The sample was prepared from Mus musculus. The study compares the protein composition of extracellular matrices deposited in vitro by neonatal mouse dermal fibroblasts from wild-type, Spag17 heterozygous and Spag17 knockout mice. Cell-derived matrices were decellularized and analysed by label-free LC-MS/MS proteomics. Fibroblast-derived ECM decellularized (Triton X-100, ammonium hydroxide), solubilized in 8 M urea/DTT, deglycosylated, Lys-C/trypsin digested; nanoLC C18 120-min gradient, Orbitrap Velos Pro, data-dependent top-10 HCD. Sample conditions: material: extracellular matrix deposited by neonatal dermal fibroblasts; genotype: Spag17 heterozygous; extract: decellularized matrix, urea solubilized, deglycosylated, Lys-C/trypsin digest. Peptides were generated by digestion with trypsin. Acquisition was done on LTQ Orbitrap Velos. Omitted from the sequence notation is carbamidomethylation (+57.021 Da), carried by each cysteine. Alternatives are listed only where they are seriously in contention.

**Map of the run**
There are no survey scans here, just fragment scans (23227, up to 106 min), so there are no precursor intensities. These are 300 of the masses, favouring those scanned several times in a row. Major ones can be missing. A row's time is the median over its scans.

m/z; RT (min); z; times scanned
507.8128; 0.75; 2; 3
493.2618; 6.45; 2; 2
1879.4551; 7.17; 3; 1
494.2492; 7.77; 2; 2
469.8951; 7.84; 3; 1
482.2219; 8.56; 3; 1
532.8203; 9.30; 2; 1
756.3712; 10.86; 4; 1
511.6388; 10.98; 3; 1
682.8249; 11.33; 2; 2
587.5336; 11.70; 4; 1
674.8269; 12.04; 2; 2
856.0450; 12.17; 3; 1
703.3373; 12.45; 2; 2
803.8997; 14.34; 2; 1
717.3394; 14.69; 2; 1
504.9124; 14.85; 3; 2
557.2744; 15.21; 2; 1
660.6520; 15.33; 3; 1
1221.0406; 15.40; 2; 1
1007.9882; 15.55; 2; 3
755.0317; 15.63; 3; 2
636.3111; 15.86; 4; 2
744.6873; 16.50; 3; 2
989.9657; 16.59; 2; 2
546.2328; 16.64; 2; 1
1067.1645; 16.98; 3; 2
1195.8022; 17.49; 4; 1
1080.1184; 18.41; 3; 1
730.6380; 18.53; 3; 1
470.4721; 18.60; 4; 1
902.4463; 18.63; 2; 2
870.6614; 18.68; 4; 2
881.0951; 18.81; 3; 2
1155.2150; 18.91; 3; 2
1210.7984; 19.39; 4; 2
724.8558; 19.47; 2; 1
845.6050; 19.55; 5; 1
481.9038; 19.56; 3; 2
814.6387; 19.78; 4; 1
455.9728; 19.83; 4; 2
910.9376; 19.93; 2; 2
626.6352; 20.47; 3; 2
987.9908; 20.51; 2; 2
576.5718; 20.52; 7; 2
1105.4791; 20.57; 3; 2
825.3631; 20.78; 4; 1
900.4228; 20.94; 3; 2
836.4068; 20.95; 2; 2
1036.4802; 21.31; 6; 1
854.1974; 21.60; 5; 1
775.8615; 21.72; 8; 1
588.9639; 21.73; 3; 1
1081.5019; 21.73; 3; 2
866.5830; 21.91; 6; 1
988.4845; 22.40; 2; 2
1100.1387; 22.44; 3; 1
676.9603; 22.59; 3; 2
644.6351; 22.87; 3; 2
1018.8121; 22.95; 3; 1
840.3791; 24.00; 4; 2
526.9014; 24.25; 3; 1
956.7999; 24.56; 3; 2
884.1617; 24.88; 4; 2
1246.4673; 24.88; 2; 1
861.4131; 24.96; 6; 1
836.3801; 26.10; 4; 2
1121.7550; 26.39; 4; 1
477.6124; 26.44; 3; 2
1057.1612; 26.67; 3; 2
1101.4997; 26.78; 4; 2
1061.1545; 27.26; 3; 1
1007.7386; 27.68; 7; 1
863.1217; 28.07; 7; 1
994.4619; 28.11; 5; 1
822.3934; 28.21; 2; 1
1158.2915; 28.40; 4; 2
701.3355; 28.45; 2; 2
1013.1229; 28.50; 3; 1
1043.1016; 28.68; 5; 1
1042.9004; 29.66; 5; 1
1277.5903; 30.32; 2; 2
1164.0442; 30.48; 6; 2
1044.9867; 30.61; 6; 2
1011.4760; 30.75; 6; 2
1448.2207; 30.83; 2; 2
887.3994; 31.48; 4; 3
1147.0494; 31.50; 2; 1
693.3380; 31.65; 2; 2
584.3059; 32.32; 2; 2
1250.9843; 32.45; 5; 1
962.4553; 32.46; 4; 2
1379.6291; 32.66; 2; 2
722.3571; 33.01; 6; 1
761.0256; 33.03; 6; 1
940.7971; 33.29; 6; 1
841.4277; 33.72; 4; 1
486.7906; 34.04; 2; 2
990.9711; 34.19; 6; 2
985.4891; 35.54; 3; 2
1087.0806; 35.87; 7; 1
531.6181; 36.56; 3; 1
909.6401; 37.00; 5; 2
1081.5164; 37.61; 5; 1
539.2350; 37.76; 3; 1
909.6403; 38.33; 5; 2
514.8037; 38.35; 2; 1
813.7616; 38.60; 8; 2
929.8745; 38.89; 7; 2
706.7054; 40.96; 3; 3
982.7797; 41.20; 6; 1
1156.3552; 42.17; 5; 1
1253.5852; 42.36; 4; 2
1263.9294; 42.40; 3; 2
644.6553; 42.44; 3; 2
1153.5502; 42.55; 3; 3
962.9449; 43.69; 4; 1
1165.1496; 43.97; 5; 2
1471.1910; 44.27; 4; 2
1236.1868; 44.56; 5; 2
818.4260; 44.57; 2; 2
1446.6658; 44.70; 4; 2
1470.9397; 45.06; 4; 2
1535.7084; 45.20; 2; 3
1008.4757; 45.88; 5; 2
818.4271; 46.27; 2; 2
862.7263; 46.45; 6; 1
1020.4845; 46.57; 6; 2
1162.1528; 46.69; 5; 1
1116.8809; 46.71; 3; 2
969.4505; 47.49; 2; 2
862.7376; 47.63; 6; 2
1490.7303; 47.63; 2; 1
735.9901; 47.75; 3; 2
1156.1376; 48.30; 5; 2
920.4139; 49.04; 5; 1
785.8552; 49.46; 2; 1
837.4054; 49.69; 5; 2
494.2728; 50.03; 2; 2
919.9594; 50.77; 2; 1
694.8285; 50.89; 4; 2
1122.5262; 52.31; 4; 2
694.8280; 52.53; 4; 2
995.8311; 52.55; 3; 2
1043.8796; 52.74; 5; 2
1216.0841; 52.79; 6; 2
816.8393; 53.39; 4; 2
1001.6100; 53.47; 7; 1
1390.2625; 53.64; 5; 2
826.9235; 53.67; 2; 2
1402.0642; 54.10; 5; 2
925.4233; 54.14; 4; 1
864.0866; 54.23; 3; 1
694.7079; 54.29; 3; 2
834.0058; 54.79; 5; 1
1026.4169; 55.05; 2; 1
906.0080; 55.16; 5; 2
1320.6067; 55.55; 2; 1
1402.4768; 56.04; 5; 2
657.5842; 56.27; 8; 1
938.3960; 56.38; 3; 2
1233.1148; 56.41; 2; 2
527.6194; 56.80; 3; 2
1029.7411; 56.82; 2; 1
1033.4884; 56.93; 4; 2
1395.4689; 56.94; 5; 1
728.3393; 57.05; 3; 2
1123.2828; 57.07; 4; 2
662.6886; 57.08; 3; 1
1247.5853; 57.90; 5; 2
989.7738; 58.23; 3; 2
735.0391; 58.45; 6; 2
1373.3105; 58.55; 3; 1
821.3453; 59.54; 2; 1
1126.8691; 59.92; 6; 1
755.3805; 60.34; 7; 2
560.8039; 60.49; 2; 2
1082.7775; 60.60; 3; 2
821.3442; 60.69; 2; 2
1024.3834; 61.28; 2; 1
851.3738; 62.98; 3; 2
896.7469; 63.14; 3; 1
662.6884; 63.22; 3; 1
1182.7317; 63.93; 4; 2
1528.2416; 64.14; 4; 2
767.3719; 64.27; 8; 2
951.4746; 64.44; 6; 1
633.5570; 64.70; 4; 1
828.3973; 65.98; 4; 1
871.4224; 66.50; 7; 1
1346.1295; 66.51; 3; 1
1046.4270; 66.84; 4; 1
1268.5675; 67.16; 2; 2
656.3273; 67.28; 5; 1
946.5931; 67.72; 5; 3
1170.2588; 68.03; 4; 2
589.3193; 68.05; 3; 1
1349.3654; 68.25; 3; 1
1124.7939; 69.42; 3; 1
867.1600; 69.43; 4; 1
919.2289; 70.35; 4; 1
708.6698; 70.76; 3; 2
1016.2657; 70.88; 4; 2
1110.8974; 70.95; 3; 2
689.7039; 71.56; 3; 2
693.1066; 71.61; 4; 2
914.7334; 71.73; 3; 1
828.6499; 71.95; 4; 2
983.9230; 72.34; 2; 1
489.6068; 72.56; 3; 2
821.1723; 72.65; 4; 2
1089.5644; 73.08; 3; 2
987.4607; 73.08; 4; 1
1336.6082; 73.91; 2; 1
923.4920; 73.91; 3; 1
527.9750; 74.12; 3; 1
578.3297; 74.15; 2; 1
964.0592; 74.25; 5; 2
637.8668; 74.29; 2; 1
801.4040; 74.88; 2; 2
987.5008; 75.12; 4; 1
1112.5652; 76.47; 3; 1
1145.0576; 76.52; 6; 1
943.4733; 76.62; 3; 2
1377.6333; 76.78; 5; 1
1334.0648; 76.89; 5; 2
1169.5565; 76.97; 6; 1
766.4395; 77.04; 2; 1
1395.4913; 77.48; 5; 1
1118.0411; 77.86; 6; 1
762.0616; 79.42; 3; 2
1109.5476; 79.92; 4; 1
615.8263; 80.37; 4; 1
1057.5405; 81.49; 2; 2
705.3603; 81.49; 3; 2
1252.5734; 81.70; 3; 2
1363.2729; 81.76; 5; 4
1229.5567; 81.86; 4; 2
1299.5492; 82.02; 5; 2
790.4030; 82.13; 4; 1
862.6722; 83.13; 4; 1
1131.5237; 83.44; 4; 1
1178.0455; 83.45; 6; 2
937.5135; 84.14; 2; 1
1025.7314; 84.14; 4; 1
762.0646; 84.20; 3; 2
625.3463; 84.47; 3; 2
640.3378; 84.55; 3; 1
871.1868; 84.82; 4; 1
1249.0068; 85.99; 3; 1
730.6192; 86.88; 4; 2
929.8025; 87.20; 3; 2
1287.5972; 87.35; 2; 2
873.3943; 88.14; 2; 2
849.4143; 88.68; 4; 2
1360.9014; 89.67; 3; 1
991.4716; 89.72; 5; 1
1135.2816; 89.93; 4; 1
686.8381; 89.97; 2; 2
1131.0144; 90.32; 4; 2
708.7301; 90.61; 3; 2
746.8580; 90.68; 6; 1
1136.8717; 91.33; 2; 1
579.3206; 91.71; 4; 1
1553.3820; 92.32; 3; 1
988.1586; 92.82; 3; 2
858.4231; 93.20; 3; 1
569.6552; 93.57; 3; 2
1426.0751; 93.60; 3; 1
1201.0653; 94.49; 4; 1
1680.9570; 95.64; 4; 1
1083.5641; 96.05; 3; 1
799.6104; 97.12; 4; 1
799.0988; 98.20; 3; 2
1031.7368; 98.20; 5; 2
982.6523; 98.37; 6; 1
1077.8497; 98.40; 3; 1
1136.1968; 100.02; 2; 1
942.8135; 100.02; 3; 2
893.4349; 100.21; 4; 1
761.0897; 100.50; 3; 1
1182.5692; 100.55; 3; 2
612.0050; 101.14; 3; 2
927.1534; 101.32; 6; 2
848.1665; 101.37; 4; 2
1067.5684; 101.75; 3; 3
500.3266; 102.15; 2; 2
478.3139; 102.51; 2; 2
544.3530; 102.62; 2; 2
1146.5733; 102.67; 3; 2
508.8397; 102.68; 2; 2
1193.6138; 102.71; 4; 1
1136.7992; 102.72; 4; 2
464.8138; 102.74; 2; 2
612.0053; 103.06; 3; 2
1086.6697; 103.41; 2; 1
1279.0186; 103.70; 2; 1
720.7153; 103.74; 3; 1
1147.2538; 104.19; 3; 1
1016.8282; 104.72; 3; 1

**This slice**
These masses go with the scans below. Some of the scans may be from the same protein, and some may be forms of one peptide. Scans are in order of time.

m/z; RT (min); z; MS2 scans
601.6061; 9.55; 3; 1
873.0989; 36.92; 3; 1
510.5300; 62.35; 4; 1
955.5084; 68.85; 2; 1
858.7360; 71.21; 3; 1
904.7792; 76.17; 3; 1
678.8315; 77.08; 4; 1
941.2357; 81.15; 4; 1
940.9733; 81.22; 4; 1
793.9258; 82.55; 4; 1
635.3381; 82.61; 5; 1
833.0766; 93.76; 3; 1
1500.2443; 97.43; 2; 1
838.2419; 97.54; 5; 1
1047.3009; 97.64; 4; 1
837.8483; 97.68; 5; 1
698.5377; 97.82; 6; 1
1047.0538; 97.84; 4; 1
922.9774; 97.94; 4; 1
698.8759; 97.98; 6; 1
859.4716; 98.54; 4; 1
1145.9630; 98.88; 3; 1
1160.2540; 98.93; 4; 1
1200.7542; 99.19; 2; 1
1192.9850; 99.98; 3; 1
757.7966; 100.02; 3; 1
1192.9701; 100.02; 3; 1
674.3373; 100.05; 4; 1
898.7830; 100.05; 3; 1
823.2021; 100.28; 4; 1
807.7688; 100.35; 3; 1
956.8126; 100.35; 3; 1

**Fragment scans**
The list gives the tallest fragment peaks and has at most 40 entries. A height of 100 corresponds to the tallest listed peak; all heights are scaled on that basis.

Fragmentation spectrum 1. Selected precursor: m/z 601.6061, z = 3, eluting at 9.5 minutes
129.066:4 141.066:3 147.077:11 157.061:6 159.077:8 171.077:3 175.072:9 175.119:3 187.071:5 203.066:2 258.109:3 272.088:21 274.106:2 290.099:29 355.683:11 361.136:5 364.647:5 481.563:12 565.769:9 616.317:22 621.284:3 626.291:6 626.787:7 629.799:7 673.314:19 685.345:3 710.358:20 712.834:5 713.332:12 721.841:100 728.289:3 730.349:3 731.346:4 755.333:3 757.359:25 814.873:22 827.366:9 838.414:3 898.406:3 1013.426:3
Fragment annotation: 721.841 y14^2, 290.099 b3, 757.359 y15^2, 814.873 y16^2, 616.317 y6, 272.088 b3-H2O, 673.314 y13^2, 713.332 y14-NH3^2, 147.077 a2, 565.769 y11^2, 175.072 b2, 159.077 DA-CO internal, 629.799 y12^2, 157.061 b2-H2O, 712.834 y14-H2O^2, 187.071 DA internal, 361.136 b4, 731.346 y7, 129.066 GA internal, 175.119 y1, 621.284 y12-NH3^2, 274.106 SDA internal, 203.066 SD internal
Top candidate: SSDAPSQGGERN[+0.9840]GAQQGR 0.95
Protein: Lysyl oxidase homolog 1 (Loxl1, P97873)

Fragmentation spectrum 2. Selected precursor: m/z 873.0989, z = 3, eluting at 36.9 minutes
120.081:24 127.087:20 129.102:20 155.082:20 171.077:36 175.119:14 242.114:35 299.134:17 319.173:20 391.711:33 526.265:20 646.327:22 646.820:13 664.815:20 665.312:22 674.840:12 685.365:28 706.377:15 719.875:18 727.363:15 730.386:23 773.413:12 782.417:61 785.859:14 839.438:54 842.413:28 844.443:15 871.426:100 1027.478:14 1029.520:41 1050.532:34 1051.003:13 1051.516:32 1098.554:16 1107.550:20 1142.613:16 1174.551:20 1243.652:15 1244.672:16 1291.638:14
Fragment annotation: 871.426 y17-NH3^2, 120.081 imm F, 730.386 b7, 727.363 y14^2, 646.820 b13^2
Top candidate: DYALLGPEHPAGAGAAEPQGWIHFI 0.55 or something unlisted 0.45
Protein: Protein phosphatase 1 regulatory subunit 3E (Ppp1r3e, Q8BRJ4), if the peptide is right

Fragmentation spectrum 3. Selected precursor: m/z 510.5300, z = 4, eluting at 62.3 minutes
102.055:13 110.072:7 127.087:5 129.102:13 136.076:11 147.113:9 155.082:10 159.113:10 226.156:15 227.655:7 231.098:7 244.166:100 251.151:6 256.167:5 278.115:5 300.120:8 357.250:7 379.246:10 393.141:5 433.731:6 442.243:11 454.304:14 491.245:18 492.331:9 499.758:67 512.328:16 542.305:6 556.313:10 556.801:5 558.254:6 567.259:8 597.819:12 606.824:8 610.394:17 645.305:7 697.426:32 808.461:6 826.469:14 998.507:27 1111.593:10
Fragment annotation: 244.166 y2, 499.758 b8^2, 697.426 y7, 998.507 b8, 491.245 b8-NH3^2, 610.394 y6, 226.156 y2-H2O, 826.469 y8, 454.304 y4, 102.055 imm E, 129.102 y1-H2O, 597.819 b10-H2O^2, 442.243 b7^2, 136.076 imm Y, 1111.593 b9, 379.246 b3, 155.082 GP internal, 147.113 y1, 492.331 b4, 606.824 b10^2, 110.072 imm H, 231.098 TE internal, 357.250 y3, 227.655 y4^2, 251.151 LH internal, 433.731 b7-NH3^2, 808.461 y8-H2O, 256.167 y5^2, 278.115 NY internal, 393.141 YNN[+0.9840] internal, 127.087 b3^3
Top candidate: KLHINYNN[+0.9840]LTESVGPLPK selected as M+1 0.75 or KLHIN[+0.9840]YNNLTESVGPLPK selected as M+1 0.05 or KLHINYN[+0.9840]NLTESVGPLPK selected as M+1 0.05
Protein: Lumican (Lum, P51885)

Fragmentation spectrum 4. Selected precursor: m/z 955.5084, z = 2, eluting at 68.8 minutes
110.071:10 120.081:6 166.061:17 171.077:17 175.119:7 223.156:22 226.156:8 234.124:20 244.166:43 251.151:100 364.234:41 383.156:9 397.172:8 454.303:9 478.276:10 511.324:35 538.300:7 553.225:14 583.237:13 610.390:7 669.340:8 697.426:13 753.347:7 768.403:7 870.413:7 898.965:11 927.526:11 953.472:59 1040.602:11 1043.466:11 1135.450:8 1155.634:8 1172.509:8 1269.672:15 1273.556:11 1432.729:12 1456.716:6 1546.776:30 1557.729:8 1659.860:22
Fragment annotation: 251.151 b2, 244.166 y2, 364.234 b3, 511.324 y5, 1546.776 y14, 1659.860 y15, 223.156 a2, 1269.672 y12, 697.426 y7, 1432.729 y13, 1040.602 y10, 898.965 y16^2, 110.071 imm H, 478.276 b4, 454.303 y4, 1155.634 y11, 226.156 y2-H2O, 610.390 y6, 870.413 b7, 1456.716 b13
Top candidate: LHINYNN[+0.9840]LTESVGPLPK 0.95
Protein: Lumican (Lum, P51885)

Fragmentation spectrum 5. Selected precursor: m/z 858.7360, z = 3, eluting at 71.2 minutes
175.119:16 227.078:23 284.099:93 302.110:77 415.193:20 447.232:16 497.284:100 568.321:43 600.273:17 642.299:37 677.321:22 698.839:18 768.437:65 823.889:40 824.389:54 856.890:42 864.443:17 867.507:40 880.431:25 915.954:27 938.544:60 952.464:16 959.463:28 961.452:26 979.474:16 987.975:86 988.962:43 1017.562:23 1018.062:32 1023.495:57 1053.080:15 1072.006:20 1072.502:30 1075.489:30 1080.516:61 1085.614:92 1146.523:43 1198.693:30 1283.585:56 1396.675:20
Fragment annotation: 284.099 b4-H2O, 987.975 y19^2, 302.110 b4, 1080.516 y21^2, 1023.495 y20^2, 1283.585 y12, 824.389 y8, 1146.523 y11, 823.889 y15^2, 642.299 y12^2, 1072.502 y21-NH3^2 M+1, 1075.489 y10, 959.463 y18^2, 915.954 y17^2, 961.452 y9, 880.431 y16^2, 227.078 b3-H2O, 677.321 y7, 415.193 b5, 1396.675 y13, 1072.006 y21-NH3^2, 698.839 y13^2, 600.273 b7, 447.232 y5, 175.119 y1
Top candidate: [+43.0058]-GGSGLNAGSALSYIHANHFTEAGGSR 0.90
Protein: Collagen alpha-3(VI) chain (Col6a3, E9PWQ3)

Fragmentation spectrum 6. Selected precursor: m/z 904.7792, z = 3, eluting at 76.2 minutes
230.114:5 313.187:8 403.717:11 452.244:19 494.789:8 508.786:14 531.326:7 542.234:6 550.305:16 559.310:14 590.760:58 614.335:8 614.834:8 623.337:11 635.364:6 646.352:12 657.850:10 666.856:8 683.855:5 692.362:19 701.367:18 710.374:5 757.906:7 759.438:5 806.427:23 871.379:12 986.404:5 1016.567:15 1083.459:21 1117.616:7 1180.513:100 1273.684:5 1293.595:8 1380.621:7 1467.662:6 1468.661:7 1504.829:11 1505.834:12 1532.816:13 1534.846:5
Fragment annotation: 1180.513 y9, 590.760 y9^2, 806.427 b7, 1083.459 y8, 452.244 b8^2, 701.367 b13-H2O^2, 550.305 b10-H2O^2, 1016.567 b9, 508.786 b9^2, 559.310 b10^2, 1532.816 b14, 871.379 y6, 1505.834 a14 M+1, 403.717 b7^2, 1504.829 a14, 623.337 b11^2, 657.850 b12-H2O^2, 1293.595 y10, 614.834 b11-H2O^2 M+1, 614.335 b11-H2O^2, 666.856 b12^2, 1380.621 y11, 757.906 b14-H2O^2, 1117.616 b10, 1468.661 y12 M+1, 542.234 y8^2, 635.364 b5, 1467.662 y12, 710.374 b13^2, 986.404 y7, 230.114 TQ internal
Top candidate: HLRLDGNPLTQSSLPPDMYECLR 0.99
Protein: Lumican (Lum, P51885)

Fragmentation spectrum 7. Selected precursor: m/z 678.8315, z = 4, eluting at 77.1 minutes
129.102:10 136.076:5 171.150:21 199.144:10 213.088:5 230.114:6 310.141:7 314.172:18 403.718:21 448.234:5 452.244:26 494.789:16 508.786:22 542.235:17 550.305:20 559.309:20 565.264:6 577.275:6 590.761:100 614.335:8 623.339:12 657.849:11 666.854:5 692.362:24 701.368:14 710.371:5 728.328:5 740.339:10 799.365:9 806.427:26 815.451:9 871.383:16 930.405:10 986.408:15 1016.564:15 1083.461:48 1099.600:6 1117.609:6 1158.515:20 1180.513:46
The same neutral mass as scan 6, in a different charge state. The peaks in common include scan 6's b12^2, b13^2, y6, y7, y8, y8^2, y9 and y9^2.
Fragment annotation: 590.761 y9^2, 1083.461 y8, 1180.513 y9, 806.427 b7, 452.244 b8^2, 508.786 b9^2, 403.718 b7^2, 559.309 b10^2, 550.305 b10-H2O^2, 542.235 y8^2, 871.383 y6, 1016.564 b9, 986.408 y7, 701.368 b13-H2O^2, 623.339 b11^2, 657.849 b12-H2O^2, 740.339 y5, 614.335 b11-H2O^2, 310.141 PPD internal, 1099.600 b10-H2O, 577.275 y4, 1117.609 b10, 230.114 TQ internal, 666.854 b12^2, 448.234 y3, 136.076 imm Y, 213.088 PD internal, 710.371 b13^2
Top candidate: HLRLDGNPLTQSSLPPDMYECLR 0.90
Protein: Lumican (Lum, P51885)

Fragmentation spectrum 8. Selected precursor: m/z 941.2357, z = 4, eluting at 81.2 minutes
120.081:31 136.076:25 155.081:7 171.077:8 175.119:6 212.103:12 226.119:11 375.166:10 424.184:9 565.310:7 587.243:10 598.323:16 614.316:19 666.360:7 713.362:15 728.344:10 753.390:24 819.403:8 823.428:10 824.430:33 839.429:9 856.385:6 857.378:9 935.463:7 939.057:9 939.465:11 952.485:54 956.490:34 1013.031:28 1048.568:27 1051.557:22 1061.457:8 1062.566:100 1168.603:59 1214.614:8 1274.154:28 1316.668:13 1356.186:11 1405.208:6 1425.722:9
Fragment annotation: 1062.566 b20^2, 1168.603 b22^2, 952.485 y8, 956.490 b18^2, 824.430 y7, 1013.031 b19^2, 1274.154 b24^2, 136.076 imm Y, 753.390 y6, 1051.557 y9, 713.362 y12^2, 1316.668 b12, 212.103 PN internal, 375.166 PNY internal, 587.243 PDPNY internal, 1425.722 y12, 424.184 PDPN internal, 819.403 y14^2, 1214.614 y10, 666.360 y5, 565.310 y4, 935.463 y8-NH3, 1405.208 b26^2, 175.119 y1
Top candidate: LSVGSVYRPNQN[+0.9840]GRGLPDLVPDPNYVQASTYVQR selected as M+1 0.85 or something unlisted 0.15
Protein: Lysyl oxidase homolog 1 (Loxl1, P97873)

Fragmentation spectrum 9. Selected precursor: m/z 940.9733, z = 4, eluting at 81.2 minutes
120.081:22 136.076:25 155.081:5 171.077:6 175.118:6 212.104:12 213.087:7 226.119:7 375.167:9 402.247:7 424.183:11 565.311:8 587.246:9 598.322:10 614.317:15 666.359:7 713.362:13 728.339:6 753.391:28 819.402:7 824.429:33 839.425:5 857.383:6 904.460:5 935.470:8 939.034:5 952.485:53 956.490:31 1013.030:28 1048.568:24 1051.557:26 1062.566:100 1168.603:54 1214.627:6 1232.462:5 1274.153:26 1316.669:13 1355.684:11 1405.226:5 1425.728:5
Fragment annotation: 1062.566 b20^2, 1168.603 b22^2, 952.485 y8, 824.429 y7, 956.490 b18^2, 1013.030 b19^2, 753.391 y6, 1274.153 b24^2, 1051.557 y9, 136.076 imm Y, 1316.669 b12, 713.362 y12^2, 212.104 PN internal, 424.183 PDPN internal, 1355.684 b25^2, 375.167 PNY internal, 587.246 PDPNY internal, 565.311 y4, 666.359 y5, 819.402 y14^2, 213.087 PD internal, 402.247 y3, 175.118 y1, 1214.627 y10, 1425.728 y12, 1405.226 b26^2
Top candidate: LSVGSVYRPNQN[+0.9840]GRGLPDLVPDPNYVQASTYVQR 0.80 or something unlisted 0.20
Protein: Lysyl oxidase homolog 1 (Loxl1, P97873), if the peptide is right

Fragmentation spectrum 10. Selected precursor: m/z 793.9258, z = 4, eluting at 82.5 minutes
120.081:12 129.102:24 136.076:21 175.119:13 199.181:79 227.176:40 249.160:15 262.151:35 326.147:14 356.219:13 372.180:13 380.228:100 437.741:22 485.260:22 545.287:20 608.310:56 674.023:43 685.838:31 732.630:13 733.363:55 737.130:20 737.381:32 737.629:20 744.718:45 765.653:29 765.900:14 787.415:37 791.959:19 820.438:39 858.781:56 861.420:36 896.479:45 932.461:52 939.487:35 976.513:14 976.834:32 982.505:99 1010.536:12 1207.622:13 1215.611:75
Fragment annotation: 380.228 y6^2, 982.505 y26^3, 199.181 a2, 858.781 y23^3, 896.479 y24^3, 744.718 y20^3, 674.023 y18^3, 227.176 b2, 820.438 y22^3, 787.415 y21^3, 262.151 y2, 939.487 y25^3, 737.381 y26^4 M+1, 485.260 b4, 437.741 y7^2, 737.629 y26^4 M+2, 737.130 y26^4, 175.119 y1, 372.180 IEE internal, 356.219 b3, 120.081 imm F, 1010.536 y18^2
Top candidate: IIEELDVKPDGTRVAIAQFSDDVRLESR selected as M+1 0.90
Protein: Collagen alpha-3(VI) chain (Col6a3, E9PWQ3)

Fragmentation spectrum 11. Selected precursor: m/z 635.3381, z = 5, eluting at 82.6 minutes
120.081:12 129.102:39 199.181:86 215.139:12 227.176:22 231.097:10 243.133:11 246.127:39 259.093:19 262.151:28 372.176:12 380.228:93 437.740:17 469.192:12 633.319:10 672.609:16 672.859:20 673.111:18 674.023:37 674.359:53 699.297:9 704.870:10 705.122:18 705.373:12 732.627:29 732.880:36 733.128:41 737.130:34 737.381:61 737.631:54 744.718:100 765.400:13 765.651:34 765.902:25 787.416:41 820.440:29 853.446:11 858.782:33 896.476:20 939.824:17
Fragment annotation: 744.718 y20^3, 380.228 y6^2, 199.181 a2, 674.359 y18^3 M+1, 787.416 y21^3, 674.023 y18^3, 858.782 y23^3, 820.440 y22^3, 262.151 y2, 227.176 b2, 896.476 y24^3, 259.093 EE internal, 437.740 y7^2, 215.139 IE-CO internal, 372.176 IEE internal, 120.081 imm F, 853.446 y15^2, 243.133 IE internal, 231.097 EE-CO internal
Top candidate: IIEELDVKPDGTRVAIAQFSDDVRLESR selected as M+1 0.75 or something unlisted 0.25
Protein: Collagen alpha-3(VI) chain (Col6a3, E9PWQ3), if the peptide is right

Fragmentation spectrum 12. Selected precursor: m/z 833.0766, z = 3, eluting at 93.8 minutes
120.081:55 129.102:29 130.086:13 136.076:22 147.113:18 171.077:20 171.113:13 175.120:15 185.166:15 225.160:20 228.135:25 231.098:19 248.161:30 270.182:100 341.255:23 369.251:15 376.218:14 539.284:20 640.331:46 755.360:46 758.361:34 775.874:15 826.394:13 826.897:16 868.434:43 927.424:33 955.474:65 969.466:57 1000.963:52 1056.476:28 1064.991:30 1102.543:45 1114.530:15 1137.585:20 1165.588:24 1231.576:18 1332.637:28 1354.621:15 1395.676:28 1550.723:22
Fragment annotation: none
Top candidate: unassigned

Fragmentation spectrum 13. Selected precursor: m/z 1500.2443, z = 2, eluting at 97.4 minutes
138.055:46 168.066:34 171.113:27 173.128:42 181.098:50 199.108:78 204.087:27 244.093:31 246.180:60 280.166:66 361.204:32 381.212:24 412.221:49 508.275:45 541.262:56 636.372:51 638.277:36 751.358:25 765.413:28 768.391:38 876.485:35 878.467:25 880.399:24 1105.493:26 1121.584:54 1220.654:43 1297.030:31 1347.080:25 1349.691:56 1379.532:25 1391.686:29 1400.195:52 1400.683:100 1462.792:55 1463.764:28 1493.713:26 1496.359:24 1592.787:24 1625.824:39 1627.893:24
Fragment annotation: 199.108 PT internal, 280.166 b3-H2O, 246.180 y2, 541.262 PTVNE internal, 1349.691 y11, 1462.792 y12, 1121.584 y9, 1400.195 y23^2, 636.372 y5, 181.098 PT-H2O internal, 412.221 PTVN internal, 508.275 y4, 1220.654 y10, 173.128 a2, 1625.824 y13, 361.204 y3, 244.093 NE internal, 1391.686 y23-NH3^2, 765.413 y6, 171.113 PT-CO internal, 381.212 b4-H2O
Top candidate: SIPTVNENLENYYLEVNELEKFDVK 0.90
Protein: Lumican (Lum, P51885)

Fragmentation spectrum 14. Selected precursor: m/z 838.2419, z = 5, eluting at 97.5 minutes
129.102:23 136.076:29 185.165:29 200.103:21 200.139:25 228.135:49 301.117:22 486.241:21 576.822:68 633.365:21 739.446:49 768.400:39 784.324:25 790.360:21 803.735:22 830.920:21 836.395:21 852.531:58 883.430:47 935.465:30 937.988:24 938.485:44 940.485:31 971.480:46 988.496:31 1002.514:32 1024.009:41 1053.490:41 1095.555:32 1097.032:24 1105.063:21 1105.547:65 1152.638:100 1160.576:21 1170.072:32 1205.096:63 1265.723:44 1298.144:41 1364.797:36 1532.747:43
Fragment annotation: 1152.638 b10, 576.822 b10^2, 1105.547 y18^2, 1205.096 y20^2, 852.531 b7, 739.446 b6, 228.135 VQ internal, 883.430 y7, 1265.723 b11, 1532.747 y12, 1298.144 y22^2, 1024.009 y17^2, 768.400 y6, 1364.797 b12, 988.496 y16^2, 185.165 a2, 136.076 imm Y, 200.139 VQ-CO internal, 1097.032 y18-NH3^2, 803.735 y20^3, 301.117 GQD internal, 633.365 b11^2, 830.920 y13^2, 200.103 AQ internal, 1160.576 y19-H2O^2
Top candidate: VIQRLEIGQDLVQVSVAQYADTVKPEFYLN[+0.9840]SYTNKR selected as M+1 0.85 or something unlisted 0.15
Protein: Collagen alpha-3(VI) chain (Col6a3, E9PWQ3)

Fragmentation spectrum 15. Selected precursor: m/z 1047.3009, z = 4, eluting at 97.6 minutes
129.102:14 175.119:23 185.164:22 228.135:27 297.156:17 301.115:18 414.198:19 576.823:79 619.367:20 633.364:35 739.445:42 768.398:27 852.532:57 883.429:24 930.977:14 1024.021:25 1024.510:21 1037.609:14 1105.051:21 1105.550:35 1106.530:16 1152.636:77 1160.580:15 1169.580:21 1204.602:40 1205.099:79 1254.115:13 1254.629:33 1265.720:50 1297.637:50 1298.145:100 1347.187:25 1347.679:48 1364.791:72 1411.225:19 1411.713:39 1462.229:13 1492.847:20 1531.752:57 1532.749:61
Fragment annotation: 1298.145 y22^2, 576.823 b10^2, 1205.099 y20^2, 1152.636 b10, 1364.791 b12, 1532.749 y12, 852.532 b7, 1265.720 b11, 1347.679 y23^2, 739.445 b6, 1411.713 y24^2, 1105.550 y18^2, 633.364 b11^2, 1254.629 y21^2, 768.398 y6, 228.135 VQ internal, 1024.021 y17^2, 883.429 y7, 175.119 y1, 185.164 a2, 1169.580 y19^2, 1492.847 b13, 414.198 IGQD internal, 301.115 GQD internal, 1160.580 y19-H2O^2, 1037.609 b9, 930.977 y15^2
Top candidate: VIQRLEIGQDLVQVSVAQYADTVKPEFYLN[+0.9840]SYTNKR 0.90
Protein: Collagen alpha-3(VI) chain (Col6a3, E9PWQ3)

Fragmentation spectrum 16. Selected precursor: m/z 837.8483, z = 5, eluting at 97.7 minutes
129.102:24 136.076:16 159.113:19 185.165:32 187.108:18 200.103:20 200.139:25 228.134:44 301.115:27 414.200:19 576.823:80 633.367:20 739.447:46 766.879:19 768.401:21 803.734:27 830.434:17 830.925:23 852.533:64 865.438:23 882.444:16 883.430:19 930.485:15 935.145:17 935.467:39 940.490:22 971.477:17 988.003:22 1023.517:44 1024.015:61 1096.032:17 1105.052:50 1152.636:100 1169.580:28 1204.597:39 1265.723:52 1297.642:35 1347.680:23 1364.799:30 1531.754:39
Relative to scan 15, the neutral mass is about 0.97 Da lighter. The peaks in common include scan 15's b6, b7, b10, b10^2, b11, b11^2, b12 and y6. Moved by the same mass, divided by the ion's charge: that scan's y7 to 882.444, y12 to 1531.754, y15^2 to 930.485, y17^2 to 1023.517, y18^2 to 1105.052.
Fragment annotation: 1152.636 b10, 576.823 b10^2, 852.533 b7, 1024.015 y17^2 M+1, 1265.723 b11, 1105.052 y18^2, 739.447 b6, 228.134 VQ internal, 1023.517 y17^2, 1531.754 y12, 1204.597 y20^2, 1297.642 y22^2, 185.165 a2, 1364.799 b12, 301.115 GQD internal, 200.139 VQ-CO internal, 865.438 y22^3, 988.003 y16^2, 768.401 y6, 633.367 b11^2, 200.103 AQ internal, 414.200 IGQD internal, 159.113 VS-CO internal, 187.108 VS internal, 1096.032 y18-H2O^2, 830.434 y13^2, 882.444 y7, 136.076 imm Y, 930.485 y15^2
Top candidate: VIQRLEIGQDLVQVSVAQYADTVKPEFYLNSYTNKR 0.90
Protein: Collagen alpha-3(VI) chain (Col6a3, E9PWQ3)

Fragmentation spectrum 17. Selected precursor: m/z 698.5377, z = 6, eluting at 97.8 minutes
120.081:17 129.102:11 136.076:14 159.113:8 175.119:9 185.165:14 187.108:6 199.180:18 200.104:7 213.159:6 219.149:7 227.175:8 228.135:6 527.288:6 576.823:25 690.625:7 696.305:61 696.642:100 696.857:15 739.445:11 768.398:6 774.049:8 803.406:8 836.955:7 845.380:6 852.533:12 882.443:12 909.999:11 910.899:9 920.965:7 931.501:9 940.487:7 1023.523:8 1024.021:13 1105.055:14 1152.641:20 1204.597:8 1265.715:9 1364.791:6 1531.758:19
Fragment annotation: 576.823 b10^2, 1152.641 b10, 1531.758 y12, 120.081 imm F, 185.165 a2, 136.076 imm Y, 1105.055 y18^2, 1024.021 y17^2 M+1, 882.443 y7, 852.533 b7, 739.445 b6, 175.119 y1, 1265.715 b11, 803.406 y20^3, 1023.523 y17^2, 1204.597 y20^2, 213.159 b2, 768.398 y6, 1364.791 b12
Top candidate: VIQRLEIGQDLVQVSVAQYADTVKPEFYLNSYTNKR selected as M+1 0.80 or VIQRLEIGQDLVQ[+0.9840]VSVAQYADTVKPEFYLNSYTNKR 0.10
Protein: Collagen alpha-3(VI) chain (Col6a3, E9PWQ3)

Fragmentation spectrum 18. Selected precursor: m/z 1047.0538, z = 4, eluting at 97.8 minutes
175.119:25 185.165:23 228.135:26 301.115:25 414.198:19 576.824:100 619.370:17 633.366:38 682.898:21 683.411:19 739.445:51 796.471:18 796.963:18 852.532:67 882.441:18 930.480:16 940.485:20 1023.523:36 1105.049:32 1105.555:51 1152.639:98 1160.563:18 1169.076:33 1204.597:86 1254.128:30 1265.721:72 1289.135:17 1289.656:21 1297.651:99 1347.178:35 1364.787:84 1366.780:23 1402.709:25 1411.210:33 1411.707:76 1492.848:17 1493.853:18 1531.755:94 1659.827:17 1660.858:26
Same neutral mass as scan 16, at another charge and at about the same time. Recurring here: that scan's b12, y7, y12, y15^2, y17^2, y18^2, y20^2 and y22^2.
Fragment annotation: 576.824 b10^2, 1297.651 y22^2, 1152.639 b10, 1531.755 y12, 1204.597 y20^2, 1364.787 b12, 1411.707 y24^2 M+1, 1265.721 b11, 852.532 b7, 739.445 b6, 1105.555 y18^2 M+1, 633.366 b11^2, 1023.523 y17^2, 1347.178 y23^2, 1169.076 y19^2, 1411.210 y24^2, 1105.049 y18^2, 1254.128 y21^2, 228.135 VQ internal, 301.115 GQD internal, 175.119 y1, 1402.709 y24-NH3^2, 185.165 a2, 682.898 b12^2, 414.198 IGQD internal, 882.441 y7, 796.471 b14^2, 1493.853 b13 M+1, 1160.563 y19-NH3^2, 1289.135 y22-NH3^2, 1659.827 y13, 1492.848 b13, 930.480 y15^2
Top candidate: VIQRLEIGQDLVQVSVAQYADTVKPEFYLNSYTNKR 0.90
Protein: Collagen alpha-3(VI) chain (Col6a3, E9PWQ3)

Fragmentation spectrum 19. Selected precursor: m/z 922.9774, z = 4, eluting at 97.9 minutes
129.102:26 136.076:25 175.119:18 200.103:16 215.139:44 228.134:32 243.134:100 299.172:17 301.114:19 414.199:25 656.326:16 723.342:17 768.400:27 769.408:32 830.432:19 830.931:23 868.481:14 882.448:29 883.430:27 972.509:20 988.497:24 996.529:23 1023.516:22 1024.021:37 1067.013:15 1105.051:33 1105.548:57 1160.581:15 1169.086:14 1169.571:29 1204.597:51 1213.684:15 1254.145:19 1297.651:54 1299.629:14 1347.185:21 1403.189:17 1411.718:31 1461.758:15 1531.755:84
Against scan 18, the neutral mass is about 496.31 Da lighter. Shared peaks include that scan's y12, y17^2, y18^2, y19^2, y20^2, y21^2, y22^2 and y23^2. Shifted by that mass: that scan's b6 to 243.134 (b2 here), b10 to 656.326 (b6 here), b11 to 769.408 (b7 here), b12 to 868.481 (b8 here), b13 to 996.529 (b9 here).
Fragment annotation: 243.134 b2, 1531.755 y12, 1105.548 y18^2 M+1, 1297.651 y22^2, 1204.597 y20^2, 215.139 a2, 1024.021 y17^2 M+1, 1105.051 y18^2, 769.408 b7, 228.134 VQ internal, 882.448 y7, 768.400 y6, 136.076 imm Y, 414.199 IGQD internal, 830.931 y13^2 M+1, 996.529 b9, 1023.516 y17^2, 1347.185 y23^2, 301.114 GQD internal, 830.432 y13^2, 1254.145 y21^2, 175.119 y1, 299.172 IGQ internal, 656.326 b6, 200.103 AQ internal, 1160.581 y19-NH3^2, 1169.086 y19^2, 868.481 b8
Top candidate: LEIGQDLVQVSVAQYADTVKPEFYLNSYTNKR 0.99
Protein: Collagen alpha-3(VI) chain (Col6a3, E9PWQ3)

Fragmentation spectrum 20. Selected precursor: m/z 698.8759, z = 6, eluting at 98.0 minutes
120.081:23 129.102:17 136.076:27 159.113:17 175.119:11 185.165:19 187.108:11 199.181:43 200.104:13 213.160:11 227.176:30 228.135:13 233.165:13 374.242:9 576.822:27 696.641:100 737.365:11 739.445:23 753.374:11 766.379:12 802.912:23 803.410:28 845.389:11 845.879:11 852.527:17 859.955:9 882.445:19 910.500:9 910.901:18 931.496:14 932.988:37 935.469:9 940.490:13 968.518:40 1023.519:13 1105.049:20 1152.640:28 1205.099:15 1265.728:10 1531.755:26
Fragment annotation: 1152.640 b10, 576.822 b10^2, 136.076 imm Y, 1531.755 y12, 739.445 b6, 120.081 imm F, 1105.049 y18^2, 185.165 a2, 882.445 y7, 852.527 b7, 1023.519 y17^2, 766.379 y12^2, 213.160 b2, 175.119 y1, 1265.728 b11
Top candidate: VIQRLEIGQDLVQVSVAQYADTVKPEFYLNSYTNKR selected as M+3 0.85 or something unlisted 0.15
Protein: Collagen alpha-3(VI) chain (Col6a3, E9PWQ3)

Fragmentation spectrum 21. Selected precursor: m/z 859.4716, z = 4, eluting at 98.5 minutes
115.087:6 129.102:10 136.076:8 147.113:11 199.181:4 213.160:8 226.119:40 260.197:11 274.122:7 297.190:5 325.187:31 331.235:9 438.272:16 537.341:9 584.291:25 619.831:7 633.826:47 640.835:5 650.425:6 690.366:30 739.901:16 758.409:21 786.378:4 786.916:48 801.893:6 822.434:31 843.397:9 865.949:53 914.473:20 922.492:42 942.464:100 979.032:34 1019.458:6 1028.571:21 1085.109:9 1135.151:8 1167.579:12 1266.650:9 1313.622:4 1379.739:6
Fragment annotation: 942.464 b10, 865.949 y17^2, 786.916 y15^2, 633.826 b13^2, 922.492 y18^2, 226.119 PQ internal, 979.032 y19^2, 325.187 VPQ internal, 822.434 y16^2, 690.366 b14^2, 584.291 b12^2, 1028.571 y20^2, 758.409 y14^2, 914.473 a10, 438.272 PQVL internal, 739.901 b15^2, 1167.579 b12, 147.113 y1, 260.197 y2, 129.102 y1-H2O, 1266.650 b13, 331.235 y3, 1085.109 y21^2, 537.341 PQVLV internal, 843.397 b9, 213.160 VL internal, 1379.739 b14, 650.425 PQVLVL internal, 786.378 b8
Top candidate: AGGSRVEEGVPQVLVLISAGPSSDEIRDSVVALK 0.90
Protein: Collagen alpha-3(VI) chain (Col6a3, E9PWQ3)

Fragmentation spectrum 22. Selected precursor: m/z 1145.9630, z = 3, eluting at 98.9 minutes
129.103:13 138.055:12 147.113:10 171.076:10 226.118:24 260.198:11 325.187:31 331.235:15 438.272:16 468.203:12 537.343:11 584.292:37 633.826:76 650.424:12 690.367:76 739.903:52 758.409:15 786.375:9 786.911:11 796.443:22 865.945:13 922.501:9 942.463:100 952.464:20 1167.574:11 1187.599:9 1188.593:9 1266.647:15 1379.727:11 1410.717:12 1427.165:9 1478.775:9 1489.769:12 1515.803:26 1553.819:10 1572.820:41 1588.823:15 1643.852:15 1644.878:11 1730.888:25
Fragment annotation: 942.463 b10, 633.826 b13^2, 690.367 b14^2, 739.903 b15^2, 1572.820 y15, 584.292 b12^2, 325.187 VPQ internal, 1515.803 y14, 1730.888 y17, 226.118 PQ internal, 796.443 b16^2, 438.272 PQVL internal, 331.235 y3, 1266.647 b13, 758.409 y14^2, 1643.852 y16, 865.945 y17^2, 129.103 y1-H2O, 650.424 PQVLVL internal, 537.343 PQVLV internal, 1167.574 b12, 1379.727 b14, 1644.878 b33^2, 260.198 y2, 786.911 y15^2, 147.113 y1, 786.375 b8, 922.501 y18^2, 1478.775 b15
Top candidate: AGGSRVEEGVPQVLVLISAGPSSDEIRDSVVALK selected as M+1 0.90
Protein: Collagen alpha-3(VI) chain (Col6a3, E9PWQ3)

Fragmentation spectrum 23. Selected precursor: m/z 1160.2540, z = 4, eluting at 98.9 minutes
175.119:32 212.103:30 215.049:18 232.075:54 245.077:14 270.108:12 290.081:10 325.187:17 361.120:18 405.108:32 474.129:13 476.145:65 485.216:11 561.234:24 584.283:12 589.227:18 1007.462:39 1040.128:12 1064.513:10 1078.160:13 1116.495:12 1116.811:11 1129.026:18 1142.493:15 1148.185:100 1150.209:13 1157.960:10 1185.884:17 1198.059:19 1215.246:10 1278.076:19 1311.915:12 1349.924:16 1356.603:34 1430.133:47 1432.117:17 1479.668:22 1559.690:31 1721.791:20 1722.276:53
Fragment annotation: none
Top candidate: not identified

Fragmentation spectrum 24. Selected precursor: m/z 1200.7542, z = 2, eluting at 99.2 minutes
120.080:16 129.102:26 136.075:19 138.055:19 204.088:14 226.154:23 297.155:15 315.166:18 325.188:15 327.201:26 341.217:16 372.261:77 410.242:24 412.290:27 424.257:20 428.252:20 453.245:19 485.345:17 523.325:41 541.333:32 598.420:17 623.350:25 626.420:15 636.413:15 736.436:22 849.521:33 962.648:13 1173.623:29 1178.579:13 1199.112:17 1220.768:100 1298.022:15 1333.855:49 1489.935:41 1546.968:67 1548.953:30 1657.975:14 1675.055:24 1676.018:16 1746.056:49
Fragment annotation: 1220.768 y11, 372.261 y3, 1546.968 y15, 1746.056 y17, 1333.855 y12, 523.325 b6-H2O, 1489.935 y14, 541.333 b6, 129.102 y1-H2O, 327.201 LGGV internal, 623.350 PNIQAV internal, 226.154 PK internal, 424.257 VLPN internal, 453.245 PNIQ internal, 315.166 GGVT internal, 485.345 y4, 598.420 y5, 341.217 b4, 325.188 LPN internal, 636.413 b7-H2O, 1657.975 y16-NH3
Top candidate: LLGGVTIAQGGVLPNIQAVLLPKK selected as M+1 0.90
Protein: Histone H2AX (H2ax, P27661) (or a close relative)

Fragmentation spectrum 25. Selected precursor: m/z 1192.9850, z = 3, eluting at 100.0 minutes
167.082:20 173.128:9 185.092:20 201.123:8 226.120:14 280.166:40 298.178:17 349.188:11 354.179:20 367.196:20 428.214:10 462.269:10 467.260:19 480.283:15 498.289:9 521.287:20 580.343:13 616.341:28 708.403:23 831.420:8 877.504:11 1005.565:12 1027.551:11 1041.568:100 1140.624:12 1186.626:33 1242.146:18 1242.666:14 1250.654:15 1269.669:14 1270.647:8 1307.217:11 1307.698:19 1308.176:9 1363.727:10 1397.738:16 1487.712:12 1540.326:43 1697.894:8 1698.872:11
Fragment annotation: 1041.568 y9, 1540.326 y28^2, 280.166 b3-H2O, 1186.626 y22^2, 616.341 y5, 708.403 PQQLIQ internal, 167.082 PS-H2O internal, 354.179 PQQ internal, 185.092 PS internal, 367.196 b4-H2O, 521.287 y9^2, 467.260 LPQQ internal, 1242.146 y23-NH3^2, 298.178 b3, 1397.738 y12, 480.283 b5-H2O, 1250.654 y23^2, 1269.669 y11, 226.120 PQ internal, 580.343 PQQLI internal, 1140.624 y10, 1307.217 y24^2, 1363.727 y25^2, 173.128 a2, 498.289 b5, 201.123 b2, 831.420 y7, 1697.894 y16
Top candidate: SLPSLPQQLIQPLTTYVSGGVQEVPLSQPESKR 0.90
Protein: Collagen alpha-3(VI) chain (Col6a3, E9PWQ3)

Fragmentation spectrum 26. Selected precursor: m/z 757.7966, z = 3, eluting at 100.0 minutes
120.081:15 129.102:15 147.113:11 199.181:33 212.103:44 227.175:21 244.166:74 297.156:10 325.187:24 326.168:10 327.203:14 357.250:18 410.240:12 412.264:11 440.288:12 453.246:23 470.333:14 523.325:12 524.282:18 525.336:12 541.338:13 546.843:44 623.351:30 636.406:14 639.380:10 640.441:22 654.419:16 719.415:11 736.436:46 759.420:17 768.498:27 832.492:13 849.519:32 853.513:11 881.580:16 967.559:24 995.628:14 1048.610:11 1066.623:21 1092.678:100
Fragment annotation: 1092.678 y10, 244.166 y2, 212.103 PN internal, 546.843 y10^2, 199.181 a2, 623.351 PNIQAV internal, 768.498 y7, 325.187 LPN internal, 967.559 b11, 453.246 PNIQ internal, 640.441 y6, 227.175 b2, 1066.623 b12, 357.250 y3, 524.282 PNIQA internal, 881.580 y8, 654.419 b7, 129.102 y1-H2O, 995.628 y9, 470.333 y4, 327.203 LGGV internal, 636.406 b7-H2O, 541.338 b6, 440.288 b5, 523.325 b6-H2O, 147.113 y1, 853.513 b9, 1048.610 b12-H2O
Top candidate: LLGGVTIAQGGVLPNIQAVLLPK 0.99
Protein: Histone H2AX (H2ax, P27661) (or a close relative)

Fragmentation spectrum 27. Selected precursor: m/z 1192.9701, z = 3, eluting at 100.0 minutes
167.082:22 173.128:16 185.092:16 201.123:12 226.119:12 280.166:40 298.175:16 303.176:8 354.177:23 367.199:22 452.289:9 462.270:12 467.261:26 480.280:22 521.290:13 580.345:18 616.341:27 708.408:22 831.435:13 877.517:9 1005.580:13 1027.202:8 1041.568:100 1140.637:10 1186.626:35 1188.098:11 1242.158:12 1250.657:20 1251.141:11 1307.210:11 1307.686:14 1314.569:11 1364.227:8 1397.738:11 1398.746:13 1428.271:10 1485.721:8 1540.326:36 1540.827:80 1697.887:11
The same precursor as scan 25 and at about the same time. Shared peaks include that scan's y9^2, y10, y12, y16, y22^2, y23^2, y24^2 and y28^2.
Fragment annotation: 1041.568 y9, 1540.827 y28^2 M+1, 280.166 b3-H2O, 1540.326 y28^2, 1186.626 y22^2, 616.341 y5, 467.261 LPQQ internal, 354.177 PQQ internal, 367.199 b4-H2O, 167.082 PS-H2O internal, 708.408 PQQLIQ internal, 480.280 b5-H2O, 1250.657 y23^2, 580.345 PQQLI internal, 185.092 PS internal, 173.128 a2, 298.175 b3, 521.290 y9^2, 831.435 y7, 1398.746 y12 M+1, 201.123 b2, 226.119 PQ internal, 1697.887 y16, 1397.738 y12, 1307.210 y24^2, 1140.637 y10, 452.289 LIQP internal
Top candidate: SLPSLPQQLIQPLTTYVSGGVQEVPLSQPESKR 0.90
Protein: Collagen alpha-3(VI) chain (Col6a3, E9PWQ3)

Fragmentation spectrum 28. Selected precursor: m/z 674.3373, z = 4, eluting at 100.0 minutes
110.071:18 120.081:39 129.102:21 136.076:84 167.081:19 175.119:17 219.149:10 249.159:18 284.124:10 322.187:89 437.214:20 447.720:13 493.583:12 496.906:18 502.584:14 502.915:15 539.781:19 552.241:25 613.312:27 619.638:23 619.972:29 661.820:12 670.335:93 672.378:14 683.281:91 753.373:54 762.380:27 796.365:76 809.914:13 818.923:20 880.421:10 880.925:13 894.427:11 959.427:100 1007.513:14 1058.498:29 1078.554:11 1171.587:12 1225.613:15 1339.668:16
Fragment annotation: 959.427 y7, 670.335 b12^2, 683.281 y5, 322.187 y2, 136.076 imm Y, 796.365 y6, 753.373 b20^3, 120.081 imm F, 1058.498 y8, 613.312 b11^2, 762.380 b14^2, 552.241 y4, 437.214 y3, 818.923 b15^2, 539.781 b10^2, 110.071 imm H, 175.119 y1, 1339.668 b12, 1225.613 b11, 1007.513 b9, 809.914 b15-H2O^2, 447.720 b8^2, 1171.587 y9, 661.820 b12-NH3^2, 1078.554 b10, 894.427 b8
Top candidate: ADKAELEHIAFNPSLVYLMDDFR 0.99
Protein: Collagen alpha-3(VI) chain (Col6a3, E9PWQ3)

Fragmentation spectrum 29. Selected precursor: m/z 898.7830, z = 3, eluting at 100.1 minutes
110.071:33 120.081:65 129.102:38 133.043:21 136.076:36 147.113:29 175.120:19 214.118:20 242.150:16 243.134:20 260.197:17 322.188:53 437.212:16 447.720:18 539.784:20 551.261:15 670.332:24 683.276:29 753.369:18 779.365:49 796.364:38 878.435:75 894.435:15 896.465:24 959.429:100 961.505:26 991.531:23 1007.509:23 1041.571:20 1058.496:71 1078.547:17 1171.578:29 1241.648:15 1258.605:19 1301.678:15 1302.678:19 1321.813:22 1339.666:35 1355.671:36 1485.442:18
The same neutral mass as scan 28, in a different charge state and at about the same time. The peaks in common include that scan's y1, y2, y3, y5, y6, y7, y8 and y9.
Fragment annotation: 959.429 y7, 1058.496 y8, 120.081 imm F, 322.188 y2, 796.364 y6, 1355.671 y11, 136.076 imm Y, 1339.666 b12, 110.071 imm H, 1171.578 y9, 683.276 y5, 670.332 b12^2, 1007.509 b9, 243.134 EL internal, 539.784 b10^2, 1258.605 y10, 175.120 y1, 447.720 b8^2, 753.369 b14-H2O^2, 1078.547 b10, 437.212 y3, 894.435 b8
Top candidate: ADKAELEHIAFNPSLVYLMDDFR 0.99
Protein: Collagen alpha-3(VI) chain (Col6a3, E9PWQ3)

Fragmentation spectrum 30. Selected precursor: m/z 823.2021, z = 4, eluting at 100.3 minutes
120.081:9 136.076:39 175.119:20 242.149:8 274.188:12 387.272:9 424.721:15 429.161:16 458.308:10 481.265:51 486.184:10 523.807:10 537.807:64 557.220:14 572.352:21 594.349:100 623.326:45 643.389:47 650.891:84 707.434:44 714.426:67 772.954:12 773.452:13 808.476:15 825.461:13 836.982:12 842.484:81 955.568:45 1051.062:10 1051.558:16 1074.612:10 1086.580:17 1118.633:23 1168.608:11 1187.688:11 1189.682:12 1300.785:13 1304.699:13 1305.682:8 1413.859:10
Fragment annotation: 594.349 b10^2, 650.891 b11^2, 842.484 y8, 714.426 y7, 537.807 b9^2, 481.265 b8^2, 643.389 y6, 623.326 b5, 955.568 y9, 707.434 b12^2, 136.076 imm Y, 1118.633 y10, 572.352 y5, 175.119 y1, 1086.580 b20^2, 429.161 PSED internal, 1051.558 b19^2 M+1, 424.721 b7^2, 808.476 b14^2, 773.452 b13^2 M+1, 1300.785 b11, 1304.699 y12, 825.461 y8-NH3, 772.954 b13^2, 836.982 b15^2, 274.188 y2, 1187.688 b10, 1051.062 b19^2, 1074.612 b9, 458.308 y4, 1413.859 b12, 387.272 y3, 242.149 QL internal
Top candidate: TREHVPQLLLLLMAGPSEDAYLQAANALVR 0.99
Protein: Collagen alpha-3(VI) chain (Col6a3, E9PWQ3)

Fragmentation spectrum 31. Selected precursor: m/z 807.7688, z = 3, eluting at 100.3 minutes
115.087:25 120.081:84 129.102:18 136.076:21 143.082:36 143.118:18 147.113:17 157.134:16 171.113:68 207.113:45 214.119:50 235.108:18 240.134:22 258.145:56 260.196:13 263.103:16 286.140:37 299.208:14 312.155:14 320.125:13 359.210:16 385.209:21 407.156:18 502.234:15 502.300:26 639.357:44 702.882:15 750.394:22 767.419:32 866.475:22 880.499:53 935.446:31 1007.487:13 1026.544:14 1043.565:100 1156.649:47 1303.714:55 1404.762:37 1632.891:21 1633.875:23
Fragment annotation: 1043.565 y8, 120.081 imm F, 171.113 b2, 258.145 b3, 1303.714 y10, 880.499 y7, 1156.649 y9, 207.113 SF-CO internal, 639.357 y5, 1404.762 y11, 286.140 DGL internal, 767.419 y6, 502.300 y4, 240.134 b3-H2O, 750.394 y6-NH3, 866.475 y14^2, 385.209 DGLV internal, 136.076 imm Y, 143.118 a2, 407.156 GSFD internal, 129.102 y1-H2O, 235.108 SF internal, 147.113 y1, 263.103 FD internal, 502.234 b5-H2O, 702.882 y11^2, 1026.544 y8-NH3, 320.125 FDG internal, 260.196 y2
Top candidate: LGSFDGLVN[+0.9840]LTFIYLQHNQLK 0.95
Protein: Lumican (Lum, P51885)

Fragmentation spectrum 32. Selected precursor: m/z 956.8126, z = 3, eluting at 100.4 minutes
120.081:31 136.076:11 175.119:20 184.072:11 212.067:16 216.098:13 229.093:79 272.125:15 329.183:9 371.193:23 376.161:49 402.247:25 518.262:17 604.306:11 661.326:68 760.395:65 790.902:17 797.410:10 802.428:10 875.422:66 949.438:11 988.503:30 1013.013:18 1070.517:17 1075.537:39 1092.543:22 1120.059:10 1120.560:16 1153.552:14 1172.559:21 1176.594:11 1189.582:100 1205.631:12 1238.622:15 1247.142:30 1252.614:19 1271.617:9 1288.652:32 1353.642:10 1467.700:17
Fragment annotation: 1189.582 y11, 229.093 b2, 661.326 y6, 875.422 y8, 760.395 y7, 376.161 b3, 1075.537 y10, 1288.652 y12, 120.081 imm F, 1247.142 y22^2, 988.503 y9, 402.247 y3, 1172.559 y11-NH3, 175.119 y1, 1252.614 b10, 1467.700 b12, 790.902 b13^2, 212.067 b2-NH3, 1238.622 y22-NH3^2, 272.125 DVG internal, 1153.552 b9, 216.098 TN internal, 604.306 y5, 136.076 imm Y, 1176.594 b21^2, 1271.617 y12-NH3, 329.183 TNL internal
Top candidate: NNFPYVRDFVTNLVNSLDVGSDNIR 0.99
Protein: Collagen alpha-3(VI) chain (Col6a3, E9PWQ3)

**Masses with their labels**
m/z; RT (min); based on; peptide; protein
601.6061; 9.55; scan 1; SSDAPSQGGERN[+0.9840]GAQQGR; Loxl1
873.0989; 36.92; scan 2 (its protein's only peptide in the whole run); DYALLGPEHPAGAGAAEPQGWIHFI (uncertain); Ppp1r3e, if the peptide is right (rests on one peptide)
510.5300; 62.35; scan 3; KLHINYNN[+0.9840]LTESVGPLPK selected as M+1 (uncertain); Lum
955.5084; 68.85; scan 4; LHINYNN[+0.9840]LTESVGPLPK; Lum
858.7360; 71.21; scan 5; [+43.0058]-GGSGLNAGSALSYIHANHFTEAGGSR; Col6a3
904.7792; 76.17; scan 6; HLRLDGNPLTQSSLPPDMYECLR; Lum
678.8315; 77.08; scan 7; HLRLDGNPLTQSSLPPDMYECLR; Lum
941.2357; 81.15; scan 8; LSVGSVYRPNQN[+0.9840]GRGLPDLVPDPNYVQASTYVQR selected as M+1; Loxl1
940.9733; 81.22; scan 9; LSVGSVYRPNQN[+0.9840]GRGLPDLVPDPNYVQASTYVQR (uncertain); Loxl1, if the peptide is right
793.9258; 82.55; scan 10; IIEELDVKPDGTRVAIAQFSDDVRLESR selected as M+1; Col6a3
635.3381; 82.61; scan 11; IIEELDVKPDGTRVAIAQFSDDVRLESR selected as M+1 (uncertain); Col6a3, if the peptide is right
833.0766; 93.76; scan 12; no label; -
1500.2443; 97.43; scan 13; SIPTVNENLENYYLEVNELEKFDVK; Lum
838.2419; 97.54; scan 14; VIQRLEIGQDLVQVSVAQYADTVKPEFYLN[+0.9840]SYTNKR selected as M+1; Col6a3
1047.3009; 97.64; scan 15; VIQRLEIGQDLVQVSVAQYADTVKPEFYLN[+0.9840]SYTNKR; Col6a3
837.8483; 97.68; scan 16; VIQRLEIGQDLVQVSVAQYADTVKPEFYLNSYTNKR; Col6a3
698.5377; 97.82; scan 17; VIQRLEIGQDLVQVSVAQYADTVKPEFYLNSYTNKR selected as M+1 (uncertain); Col6a3
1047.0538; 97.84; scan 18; VIQRLEIGQDLVQVSVAQYADTVKPEFYLNSYTNKR; Col6a3
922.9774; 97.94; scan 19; LEIGQDLVQVSVAQYADTVKPEFYLNSYTNKR; Col6a3
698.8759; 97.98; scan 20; VIQRLEIGQDLVQVSVAQYADTVKPEFYLNSYTNKR selected as M+3; Col6a3
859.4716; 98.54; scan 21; AGGSRVEEGVPQVLVLISAGPSSDEIRDSVVALK; Col6a3
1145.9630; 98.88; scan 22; AGGSRVEEGVPQVLVLISAGPSSDEIRDSVVALK selected as M+1; Col6a3
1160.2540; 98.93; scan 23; no label; -
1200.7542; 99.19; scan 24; LLGGVTIAQGGVLPNIQAVLLPKK selected as M+1; H2ax (or a close relative)
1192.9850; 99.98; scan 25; SLPSLPQQLIQPLTTYVSGGVQEVPLSQPESKR; Col6a3
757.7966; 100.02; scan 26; LLGGVTIAQGGVLPNIQAVLLPK; H2ax (or a close relative)
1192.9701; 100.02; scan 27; SLPSLPQQLIQPLTTYVSGGVQEVPLSQPESKR; Col6a3
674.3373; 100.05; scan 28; ADKAELEHIAFNPSLVYLMDDFR; Col6a3
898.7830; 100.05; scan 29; ADKAELEHIAFNPSLVYLMDDFR; Col6a3
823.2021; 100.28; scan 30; TREHVPQLLLLLMAGPSEDAYLQAANALVR; Col6a3
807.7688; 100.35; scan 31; LGSFDGLVN[+0.9840]LTFIYLQHNQLK; Lum
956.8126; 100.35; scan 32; NNFPYVRDFVTNLVNSLDVGSDNIR; Col6a3

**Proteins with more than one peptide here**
- Scans 1 and 8: 2 peptides of Lysyl oxidase homolog 1 (Loxl1, P97873). These scans cover residues 369-420 of its 607 residues. Scan 9 may belong here too.
- Scans 3, 4, 6, 7, 13 and 31: 5 peptides of Lumican (Lum, P51885). These scans cover residues 120-137, 152-172, 268-292 and 308-330 of its 338 residues.
- Scans 5, 10, 14, 15, 16, 17, 18, 19, 20, 21, 22, 25, 27, 28, 29, 30 and 32: 9 peptides of Collagen alpha-3(VI) chain (Col6a3, E9PWQ3). These scans cover residues 336-369, 470-505, 652-676, 712-767, 780-835 and 861-888 of its 3284 residues. Scan 11 may belong here too.
- Scans 24 and 26: 2 peptides of Histone H2AX (H2ax, P27661). These scans cover residues 97-120 of its 143 residues. Each could also come from a close relative.